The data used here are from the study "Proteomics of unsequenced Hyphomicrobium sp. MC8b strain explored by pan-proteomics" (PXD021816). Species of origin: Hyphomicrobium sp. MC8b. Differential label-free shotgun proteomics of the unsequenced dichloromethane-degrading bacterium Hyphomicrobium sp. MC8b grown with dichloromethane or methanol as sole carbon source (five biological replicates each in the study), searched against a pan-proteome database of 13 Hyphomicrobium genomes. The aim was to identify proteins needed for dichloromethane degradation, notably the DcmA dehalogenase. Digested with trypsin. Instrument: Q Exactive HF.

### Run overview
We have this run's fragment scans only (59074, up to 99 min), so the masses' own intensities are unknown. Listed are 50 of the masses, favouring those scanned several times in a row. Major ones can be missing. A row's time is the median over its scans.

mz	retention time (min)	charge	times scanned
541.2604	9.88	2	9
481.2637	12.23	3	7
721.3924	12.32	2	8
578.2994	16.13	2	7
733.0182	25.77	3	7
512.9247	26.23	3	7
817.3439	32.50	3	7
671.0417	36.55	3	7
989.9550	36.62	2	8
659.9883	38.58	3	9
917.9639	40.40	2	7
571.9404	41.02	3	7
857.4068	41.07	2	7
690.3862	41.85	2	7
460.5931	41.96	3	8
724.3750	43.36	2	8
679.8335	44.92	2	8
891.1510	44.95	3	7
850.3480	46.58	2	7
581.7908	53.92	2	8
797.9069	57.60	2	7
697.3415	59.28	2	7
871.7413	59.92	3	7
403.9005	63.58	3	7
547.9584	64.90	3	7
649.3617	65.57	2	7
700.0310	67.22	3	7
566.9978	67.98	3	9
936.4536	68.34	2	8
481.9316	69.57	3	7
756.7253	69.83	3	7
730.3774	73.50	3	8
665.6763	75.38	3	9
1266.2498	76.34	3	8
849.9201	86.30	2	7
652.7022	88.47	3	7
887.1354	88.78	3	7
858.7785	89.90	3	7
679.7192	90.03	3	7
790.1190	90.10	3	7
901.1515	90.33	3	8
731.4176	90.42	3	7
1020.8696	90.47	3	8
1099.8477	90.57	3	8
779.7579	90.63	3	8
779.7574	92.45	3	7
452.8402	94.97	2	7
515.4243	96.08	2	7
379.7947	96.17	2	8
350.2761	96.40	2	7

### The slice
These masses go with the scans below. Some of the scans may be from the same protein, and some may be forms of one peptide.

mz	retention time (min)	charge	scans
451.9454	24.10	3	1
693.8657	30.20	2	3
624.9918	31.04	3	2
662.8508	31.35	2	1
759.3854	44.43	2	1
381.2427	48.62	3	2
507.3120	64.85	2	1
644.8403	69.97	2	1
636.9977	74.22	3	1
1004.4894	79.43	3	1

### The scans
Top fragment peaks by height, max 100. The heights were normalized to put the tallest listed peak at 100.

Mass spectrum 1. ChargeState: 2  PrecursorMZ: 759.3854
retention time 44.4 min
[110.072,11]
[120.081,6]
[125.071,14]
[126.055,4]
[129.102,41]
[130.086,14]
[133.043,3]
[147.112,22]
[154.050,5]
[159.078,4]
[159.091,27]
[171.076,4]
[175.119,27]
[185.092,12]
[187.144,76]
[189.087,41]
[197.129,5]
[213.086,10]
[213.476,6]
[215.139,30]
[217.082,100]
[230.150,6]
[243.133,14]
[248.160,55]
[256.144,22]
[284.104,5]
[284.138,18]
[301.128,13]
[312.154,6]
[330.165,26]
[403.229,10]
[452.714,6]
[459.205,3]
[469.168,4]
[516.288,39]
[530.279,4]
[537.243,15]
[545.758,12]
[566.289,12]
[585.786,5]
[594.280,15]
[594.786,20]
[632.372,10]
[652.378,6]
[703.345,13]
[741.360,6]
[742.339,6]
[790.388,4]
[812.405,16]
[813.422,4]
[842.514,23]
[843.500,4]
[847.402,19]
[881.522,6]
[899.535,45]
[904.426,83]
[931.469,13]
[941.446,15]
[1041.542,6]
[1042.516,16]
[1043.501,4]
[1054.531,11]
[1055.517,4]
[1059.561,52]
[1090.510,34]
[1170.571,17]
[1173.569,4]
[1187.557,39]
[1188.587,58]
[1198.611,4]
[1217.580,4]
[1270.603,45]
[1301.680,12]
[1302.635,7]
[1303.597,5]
Peak labels: [(217.08, "b2"), (1188.59, "y10"), (248.16, "y2"), (1059.56, "y9"), (1270.60, "b11"), (899.54, "y8"), (189.09, "a2"), (129.10, "y1-H2O"), (330.17, "b3"), (842.51, "y7"), (147.11, "y1"), (1170.57, "y10-H2O"), (1042.52, "b9"), (130.09, "y1-NH3"), (243.13, "internal EI"), (1301.68, "y11"), (632.37, "y5"), (230.15, "y2-H2O"), (312.15, "b3-H2O"), (1041.54, "y9-H2O"), (881.52, "y8-H2O"), (530.28, "y9 2+"), (459.21, "b4"), (133.04, "imm C(cam)")]
Candidates, best first:
* SEIEC[Carbamidomethyl]GPIRLDTK, probability 0.99
Another precursor seems to contribute: TIDPWGGSHYVER (2+, m/z 758.86): y1 175.12, b2 215.14, y3 403.23, y4 566.29, y6 790.39, y7 847.40, y8 904.43, y9 1090.51, y10 1187.56

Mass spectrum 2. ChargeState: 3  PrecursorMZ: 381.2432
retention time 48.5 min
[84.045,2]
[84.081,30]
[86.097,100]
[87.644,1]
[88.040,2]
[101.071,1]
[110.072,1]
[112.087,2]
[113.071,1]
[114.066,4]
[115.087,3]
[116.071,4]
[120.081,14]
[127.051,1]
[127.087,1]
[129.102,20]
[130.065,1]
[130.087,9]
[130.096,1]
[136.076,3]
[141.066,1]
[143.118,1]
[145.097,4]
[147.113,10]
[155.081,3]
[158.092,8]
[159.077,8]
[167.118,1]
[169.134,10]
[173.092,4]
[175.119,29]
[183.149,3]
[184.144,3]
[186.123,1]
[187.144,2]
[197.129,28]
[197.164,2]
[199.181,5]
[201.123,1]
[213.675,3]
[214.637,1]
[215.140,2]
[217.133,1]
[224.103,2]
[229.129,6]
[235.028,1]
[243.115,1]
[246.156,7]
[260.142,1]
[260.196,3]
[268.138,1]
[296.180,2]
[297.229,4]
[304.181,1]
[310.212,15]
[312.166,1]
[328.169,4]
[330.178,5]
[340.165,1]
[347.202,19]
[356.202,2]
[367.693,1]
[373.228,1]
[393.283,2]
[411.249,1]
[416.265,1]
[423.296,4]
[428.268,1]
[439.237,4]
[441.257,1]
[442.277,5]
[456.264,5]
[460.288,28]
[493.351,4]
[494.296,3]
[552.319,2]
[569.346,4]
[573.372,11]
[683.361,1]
Peak labels: [(86.10, "imm L/I"), (84.08, "imm K-NH3"), (175.12, "y1"), (460.29, "y4"), (197.13, "internal PV"), (347.20, "y3"), (310.21, "internal PVI"), (573.37, "y5"), (169.13, "internal PV-CO"), (158.09, "y1-NH3"), (246.16, "y2"), (229.13, "y2-NH3"), (330.18, "y3-NH3"), (456.26, "b4"), (442.28, "y4-H2O"), (173.09, "internal TA"), (328.17, "internal MPV"), (423.30, "internal PVII"), (145.10, "internal TA-CO"), (439.24, "b4-NH3"), (569.35, "b5"), (155.08, "internal TA-H2O"), (215.14, "internal LT"), (112.09, "imm R-NH3"), (187.14, "internal LT-CO"), (552.32, "b5-NH3"), (260.14, "b2"), (340.17, "b3-NH3"), (243.12, "b2-NH3"), (428.27, "a4")]
Candidates, best first:
* KMPVIILTAR, probability 0.50
* KMPVILLTAR, probability 0.50
The sequence fits with Ile and with Leu.

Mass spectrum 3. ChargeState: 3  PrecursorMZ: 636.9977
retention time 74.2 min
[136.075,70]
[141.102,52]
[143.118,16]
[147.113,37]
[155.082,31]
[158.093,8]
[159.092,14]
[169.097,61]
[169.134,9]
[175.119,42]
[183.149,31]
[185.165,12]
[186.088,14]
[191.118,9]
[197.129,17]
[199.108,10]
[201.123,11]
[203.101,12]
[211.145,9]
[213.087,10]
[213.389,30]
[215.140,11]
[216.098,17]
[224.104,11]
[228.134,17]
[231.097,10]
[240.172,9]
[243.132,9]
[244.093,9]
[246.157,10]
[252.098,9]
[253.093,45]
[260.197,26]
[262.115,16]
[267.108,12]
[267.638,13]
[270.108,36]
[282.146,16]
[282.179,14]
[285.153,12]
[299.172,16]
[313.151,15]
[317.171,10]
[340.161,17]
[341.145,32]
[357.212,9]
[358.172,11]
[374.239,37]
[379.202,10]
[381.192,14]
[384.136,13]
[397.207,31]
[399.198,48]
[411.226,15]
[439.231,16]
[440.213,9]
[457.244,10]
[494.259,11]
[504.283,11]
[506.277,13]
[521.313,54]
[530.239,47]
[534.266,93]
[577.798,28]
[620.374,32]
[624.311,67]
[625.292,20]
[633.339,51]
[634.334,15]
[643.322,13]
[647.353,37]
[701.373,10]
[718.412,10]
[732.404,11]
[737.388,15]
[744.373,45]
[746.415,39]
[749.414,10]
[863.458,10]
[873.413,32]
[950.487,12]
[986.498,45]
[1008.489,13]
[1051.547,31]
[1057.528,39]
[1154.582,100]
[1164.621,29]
Peak labels: [(1154.58, "y10"), (624.31, "b7-H2O"), (399.20, "y3"), (986.50, "y8"), (1057.53, "y9"), (147.11, "y1"), (270.11, "b3-NH3"), (873.41, "y7"), (341.15, "b4-NH3"), (577.80, "y10 2+"), (625.29, "b7-NH3"), (216.10, "b2"), (340.16, "b4-H2O"), (299.17, "internal AVQ"), (439.23, "b5-H2O"), (634.33, "y11 2+"), (737.39, "b8-H2O"), (381.19, "y3-H2O"), (282.18, "internal LPA"), (285.15, "internal VQG"), (358.17, "b4"), (457.24, "b5"), (440.21, "b5-NH3")]
Candidates, best first:
* QSAAVQGLPALE[Methyl]ALM[Oxidation]HDK, probability 0.25
* QSAAVQGLPALEALM[Oxidation]HD[Methyl]K, probability 0.20
* something unlisted, probability 0.55
Too few site-determining ions to place the modification firmly.

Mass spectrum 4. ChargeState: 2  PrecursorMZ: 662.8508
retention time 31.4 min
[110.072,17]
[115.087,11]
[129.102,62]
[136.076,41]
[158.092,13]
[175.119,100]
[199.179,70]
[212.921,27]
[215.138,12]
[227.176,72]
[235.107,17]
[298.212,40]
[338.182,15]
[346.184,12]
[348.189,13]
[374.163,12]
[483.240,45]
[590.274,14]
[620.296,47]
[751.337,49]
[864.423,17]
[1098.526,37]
Peak labels: [(175.12, "y1"), (227.18, "b2"), (199.18, "a2"), (751.34, "y6"), (620.30, "y5"), (483.24, "y4"), (136.08, "imm Y"), (298.21, "b3"), (1098.53, "y9"), (864.42, "y7"), (110.07, "imm H"), (235.11, "internal AY"), (348.19, "internal LAY"), (158.09, "y1-NH3"), (346.18, "y3")]
Candidates, best first:
* LLAYLMHHNGR, probability 0.99

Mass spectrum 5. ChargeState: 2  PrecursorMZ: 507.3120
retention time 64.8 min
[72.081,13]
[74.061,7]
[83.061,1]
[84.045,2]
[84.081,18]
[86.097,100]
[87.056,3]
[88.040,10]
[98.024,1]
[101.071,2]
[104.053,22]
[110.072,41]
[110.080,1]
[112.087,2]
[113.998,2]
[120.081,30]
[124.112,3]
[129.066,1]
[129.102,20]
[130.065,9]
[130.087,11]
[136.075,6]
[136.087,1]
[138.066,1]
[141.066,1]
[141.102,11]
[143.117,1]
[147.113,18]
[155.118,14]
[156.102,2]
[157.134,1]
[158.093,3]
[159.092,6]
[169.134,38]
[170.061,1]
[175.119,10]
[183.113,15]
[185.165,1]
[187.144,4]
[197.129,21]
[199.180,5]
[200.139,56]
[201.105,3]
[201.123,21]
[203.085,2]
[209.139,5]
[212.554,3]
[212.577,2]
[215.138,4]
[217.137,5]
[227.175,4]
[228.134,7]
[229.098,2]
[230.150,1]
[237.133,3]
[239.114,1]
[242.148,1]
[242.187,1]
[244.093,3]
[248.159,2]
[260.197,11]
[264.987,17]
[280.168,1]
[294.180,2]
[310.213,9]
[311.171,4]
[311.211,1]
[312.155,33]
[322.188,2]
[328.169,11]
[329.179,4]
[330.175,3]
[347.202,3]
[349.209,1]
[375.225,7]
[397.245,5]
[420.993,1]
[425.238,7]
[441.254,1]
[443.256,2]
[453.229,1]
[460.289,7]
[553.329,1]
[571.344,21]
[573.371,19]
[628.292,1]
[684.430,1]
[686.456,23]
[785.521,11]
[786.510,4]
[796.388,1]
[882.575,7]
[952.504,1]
Peak labels: [(86.10, "imm L/I"), (686.46, "y6"), (104.05, "imm M"), (573.37, "y5"), (72.08, "imm V"), (785.52, "y7"), (328.17, "b3"), (175.12, "y1"), (310.21, "internal PVI"), (460.29, "y4"), (882.58, "y8"), (74.06, "imm T"), (158.09, "y1-NH3"), (347.20, "y3"), (330.18, "y3-NH3"), (201.11, "a2"), (112.09, "imm R-NH3"), (229.10, "b2"), (443.26, "y4-NH3"), (441.25, "b4")]
Candidates, best first:
* MPVIILTAR, probability 0.50
* MPVILLTAR, probability 0.50
The sequence fits with Ile and with Leu.

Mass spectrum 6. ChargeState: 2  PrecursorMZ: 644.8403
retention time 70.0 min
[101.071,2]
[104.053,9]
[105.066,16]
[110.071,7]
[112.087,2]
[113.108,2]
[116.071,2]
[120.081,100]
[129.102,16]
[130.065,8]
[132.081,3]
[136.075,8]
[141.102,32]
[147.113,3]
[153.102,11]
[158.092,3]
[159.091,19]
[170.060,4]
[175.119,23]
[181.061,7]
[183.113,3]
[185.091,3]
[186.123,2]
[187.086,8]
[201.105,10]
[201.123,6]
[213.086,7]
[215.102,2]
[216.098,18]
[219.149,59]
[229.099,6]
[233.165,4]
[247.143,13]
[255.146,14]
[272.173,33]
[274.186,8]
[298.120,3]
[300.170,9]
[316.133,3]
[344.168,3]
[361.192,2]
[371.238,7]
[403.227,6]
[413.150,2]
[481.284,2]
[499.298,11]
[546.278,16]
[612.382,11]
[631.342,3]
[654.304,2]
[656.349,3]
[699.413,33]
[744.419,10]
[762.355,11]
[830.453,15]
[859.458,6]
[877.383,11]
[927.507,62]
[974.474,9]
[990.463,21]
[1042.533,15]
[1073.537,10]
Peak labels: [(120.08, "imm F"), (927.51, "y8"), (219.15, "a2"), (699.41, "y6"), (272.17, "y2"), (175.12, "y1"), (1042.53, "y9"), (830.45, "y7"), (255.15, "y2-NH3"), (247.14, "b2"), (499.30, "y4"), (612.38, "y5"), (201.11, "internal PM-CO"), (104.05, "imm M"), (371.24, "y3"), (213.09, "internal DP"), (201.12, "internal SI"), (229.10, "internal PM"), (158.09, "y1-NH3"), (298.12, "internal PMS-H2O"), (185.09, "internal DP-CO"), (316.13, "internal PMS"), (183.11, "internal SI-H2O"), (112.09, "imm R-NH3"), (215.10, "internal VD"), (481.28, "y4-H2O"), (101.07, "imm Q")]
Candidates, best first:
* FVDPMSIQVPR, probability 0.99
Another precursor seems to contribute: SQVDDLLDEVR (2+, m/z 644.82): b2 216.10, y2 274.19, y3 403.23, y5 631.34, y6 744.42, y8 974.47

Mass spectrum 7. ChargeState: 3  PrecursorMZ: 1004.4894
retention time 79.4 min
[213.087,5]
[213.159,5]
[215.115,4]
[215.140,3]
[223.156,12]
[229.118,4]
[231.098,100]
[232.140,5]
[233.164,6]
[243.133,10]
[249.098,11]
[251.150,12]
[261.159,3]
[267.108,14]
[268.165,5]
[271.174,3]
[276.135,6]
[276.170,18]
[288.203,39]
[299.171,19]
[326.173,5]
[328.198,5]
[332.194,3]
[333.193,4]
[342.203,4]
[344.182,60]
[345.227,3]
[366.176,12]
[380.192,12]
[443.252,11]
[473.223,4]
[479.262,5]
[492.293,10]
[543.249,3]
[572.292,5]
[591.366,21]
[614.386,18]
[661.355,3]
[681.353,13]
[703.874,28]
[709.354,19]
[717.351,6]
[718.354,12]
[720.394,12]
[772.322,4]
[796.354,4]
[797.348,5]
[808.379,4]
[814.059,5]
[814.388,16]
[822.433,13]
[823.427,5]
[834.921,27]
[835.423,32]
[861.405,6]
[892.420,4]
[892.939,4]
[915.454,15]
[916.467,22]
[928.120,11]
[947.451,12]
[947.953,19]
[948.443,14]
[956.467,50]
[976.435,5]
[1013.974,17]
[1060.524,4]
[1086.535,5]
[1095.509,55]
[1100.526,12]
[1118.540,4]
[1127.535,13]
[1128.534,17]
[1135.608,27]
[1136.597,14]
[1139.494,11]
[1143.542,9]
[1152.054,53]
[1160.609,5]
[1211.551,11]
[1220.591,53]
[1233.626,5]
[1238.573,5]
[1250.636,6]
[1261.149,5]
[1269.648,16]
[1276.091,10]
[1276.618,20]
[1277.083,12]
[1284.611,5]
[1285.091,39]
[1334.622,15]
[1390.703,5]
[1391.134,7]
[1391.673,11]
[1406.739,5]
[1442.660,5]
Peak labels: [(231.10, "b2"), (344.18, "b3"), (1095.51, "y18 2+"), (1220.59, "y20 2+"), (1152.05, "y19 2+"), (956.47, "y16 2+"), (1285.09, "y21 2+"), (835.42, "y14 2+ isotope"), (703.87, "y12 2+"), (1135.61, "y10"), (834.92, "y14 2+"), (591.37, "y5"), (947.95, "y16-NH3 2+"), (709.35, "b6"), (1013.97, "y17 2+"), (1334.62, "y22 2+"), (267.11, "internal EH"), (681.35, "a6"), (822.43, "b7"), (947.45, "y16-H2O 2+"), (380.19, "internal EHL"), (251.15, "internal HL"), (720.39, "y6"), (1100.53, "b9"), (223.16, "internal HL-CO"), (366.18, "internal VEH"), (1211.55, "b10-NH3"), (443.25, "b4"), (249.10, "internal EH-H2O"), (492.29, "y4"), (243.13, "internal EL"), (1276.09, "y21-H2O 2+"), (1143.54, "y19-NH3 2+"), (1250.64, "y11"), (233.16, "internal FI-CO"), (1406.74, "y12"), (232.14, "y2"), (213.16, "internal LV"), (479.26, "internal LVEH"), (1233.63, "y11-NH3"), (328.20, "y3-NH3"), (213.09, "b2-H2O"), (572.29, "b5"), (326.17, "b3-H2O"), (229.12, "internal VE"), (892.42, "y15 2+"), (342.20, "internal ELV"), (215.12, "y2-NH3"), (215.14, "internal TI"), (345.23, "y3"), (261.16, "internal FI")]
Candidates, best first:
* TELVEHLYDQDFDRDSNTIEVFIGR, probability 0.99

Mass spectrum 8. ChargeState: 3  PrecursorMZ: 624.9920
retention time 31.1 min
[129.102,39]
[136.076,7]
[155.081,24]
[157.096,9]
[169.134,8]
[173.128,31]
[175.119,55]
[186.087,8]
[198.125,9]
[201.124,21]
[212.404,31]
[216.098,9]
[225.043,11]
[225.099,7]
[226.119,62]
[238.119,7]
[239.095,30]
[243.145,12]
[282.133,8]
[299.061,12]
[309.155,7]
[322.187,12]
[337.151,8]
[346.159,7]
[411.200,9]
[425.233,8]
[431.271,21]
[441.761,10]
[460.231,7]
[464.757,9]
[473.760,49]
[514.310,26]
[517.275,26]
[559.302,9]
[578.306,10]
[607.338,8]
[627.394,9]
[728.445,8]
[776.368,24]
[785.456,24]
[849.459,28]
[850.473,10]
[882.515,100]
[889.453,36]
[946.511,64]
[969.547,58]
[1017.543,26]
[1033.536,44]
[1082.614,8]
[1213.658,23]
Peak labels: [(226.12, "y3 2+"), (175.12, "y1"), (889.45, "y7"), (173.13, "a2"), (1017.54, "y8"), (776.37, "y6"), (1213.66, "y10"), (201.12, "b2"), (322.19, "y2"), (607.34, "y10 2+")]
Candidates, best first:
* VTC[Carbamidomethyl]EGLPVKLTSHEFR, probability 0.95

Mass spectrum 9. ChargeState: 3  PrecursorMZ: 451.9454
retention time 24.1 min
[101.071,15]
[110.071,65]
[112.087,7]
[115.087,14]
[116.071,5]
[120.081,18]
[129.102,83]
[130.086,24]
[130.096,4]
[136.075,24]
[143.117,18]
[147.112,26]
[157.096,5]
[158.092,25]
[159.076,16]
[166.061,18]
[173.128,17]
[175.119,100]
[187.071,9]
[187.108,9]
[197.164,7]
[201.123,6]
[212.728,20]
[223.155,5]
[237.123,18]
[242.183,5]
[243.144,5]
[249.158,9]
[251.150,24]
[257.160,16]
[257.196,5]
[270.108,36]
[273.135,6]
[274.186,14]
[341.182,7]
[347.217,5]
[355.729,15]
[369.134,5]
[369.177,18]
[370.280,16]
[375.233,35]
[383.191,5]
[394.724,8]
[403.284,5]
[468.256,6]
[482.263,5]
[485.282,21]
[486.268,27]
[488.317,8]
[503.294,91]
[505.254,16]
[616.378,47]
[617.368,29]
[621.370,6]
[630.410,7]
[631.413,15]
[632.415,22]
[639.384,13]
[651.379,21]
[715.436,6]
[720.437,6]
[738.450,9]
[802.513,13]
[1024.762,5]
Peak labels: [(175.12, "y1"), (503.29, "y4"), (129.10, "b2 2+"), (616.38, "y5"), (270.11, "internal PGD"), (375.23, "y3"), (486.27, "y4-NH3"), (158.09, "y1-NH3"), (485.28, "y4-H2O"), (369.18, "internal PGDV"), (173.13, "internal TV-CO"), (370.28, "b3"), (257.16, "y2-NH3"), (101.07, "imm Q"), (274.19, "y2"), (639.38, "b6"), (738.45, "b7"), (112.09, "imm R-NH3"), (715.44, "y6"), (621.37, "b6-H2O"), (720.44, "b7-H2O"), (201.12, "internal TV"), (257.20, "b2"), (243.14, "y4-H2O 2+"), (383.19, "internal IPGD"), (482.26, "internal PGDVI")]
Candidates, best first:
* KKIPGDVIQTVR, probability 0.99

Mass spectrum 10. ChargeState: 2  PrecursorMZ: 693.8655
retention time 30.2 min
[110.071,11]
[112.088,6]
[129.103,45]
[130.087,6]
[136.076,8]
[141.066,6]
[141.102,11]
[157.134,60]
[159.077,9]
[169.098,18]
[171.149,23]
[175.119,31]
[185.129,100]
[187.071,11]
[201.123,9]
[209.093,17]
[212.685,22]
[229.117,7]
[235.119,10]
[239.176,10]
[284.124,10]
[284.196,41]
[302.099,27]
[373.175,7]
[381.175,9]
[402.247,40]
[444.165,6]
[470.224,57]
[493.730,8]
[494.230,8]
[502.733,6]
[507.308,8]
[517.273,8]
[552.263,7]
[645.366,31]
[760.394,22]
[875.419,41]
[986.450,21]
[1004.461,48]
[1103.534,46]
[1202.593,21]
Peak labels: [(185.13, "b2"), (157.13, "a2"), (1004.46, "y8"), (1103.53, "y9"), (284.20, "b3"), (875.42, "y7"), (402.25, "y3"), (645.37, "y5"), (175.12, "y1"), (760.39, "y6"), (1202.59, "y10"), (986.45, "y8-H2O"), (201.12, "internal VE-CO"), (494.23, "y8-H2O 2+ isotope"), (493.73, "y8-H2O 2+"), (517.27, "y4"), (552.26, "y9 2+"), (229.12, "internal VE"), (502.73, "y8 2+"), (112.09, "imm R-NH3")]
Candidates, best first:
* ALVVEDDKDLNR, probability 0.99

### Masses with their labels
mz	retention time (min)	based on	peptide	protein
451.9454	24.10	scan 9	KKIPGDVIQTVR	Two component transcriptional regulator, winged helix family (A0A1I7NX07)
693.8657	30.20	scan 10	ALVVEDDKDLNR	Two component transcriptional regulator, winged helix family (A0A1I7NX07)
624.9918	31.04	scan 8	VTC[Carbamidomethyl]EGLPVKLTSHEFR	Two component transcriptional regulator, winged helix family (A0A1I7NX07)
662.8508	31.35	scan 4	LLAYLMHHNGR	Two component transcriptional regulator, winged helix family (A0A1I7NX07)
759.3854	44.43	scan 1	SEIEC[Carbamidomethyl]GPIRLDTK	a variant or close relative of Two component transcriptional regulator, winged helix family (A0A1I7NX07)
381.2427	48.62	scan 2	KMPVIILTAR (I or L uncertain)	Two component transcriptional regulator, winged helix family (A0A1I7NX07)
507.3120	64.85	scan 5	MPVIILTAR (I or L uncertain)	Two component transcriptional regulator, winged helix family (A0A1I7NX07)
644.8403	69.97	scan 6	FVDPMSIQVPR	Murein DD-endopeptidase MepM and murein hydrolase activator NlpD, contain LysM domain (A0A1I7NU91)
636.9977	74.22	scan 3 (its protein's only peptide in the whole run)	QSAAVQGLPALE[Methyl]ALM[Oxidation]HDK (only a guess)	Peptidase M75, Imelysin (N0B7J5), if the peptide is right (rests on one peptide)
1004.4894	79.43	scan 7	TELVEHLYDQDFDRDSNTIEVFIGR	Two component transcriptional regulator, winged helix family (A0A1I7NX07)

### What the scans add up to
- Scans 1, 2, 4, 5, 7, 8, 9 and 10: 8 peptides of Two component transcriptional regulator, winged helix family (SAMN04488557_4206, A0A1I7NX07, Hyphomicrobium facile) or of its close relatives.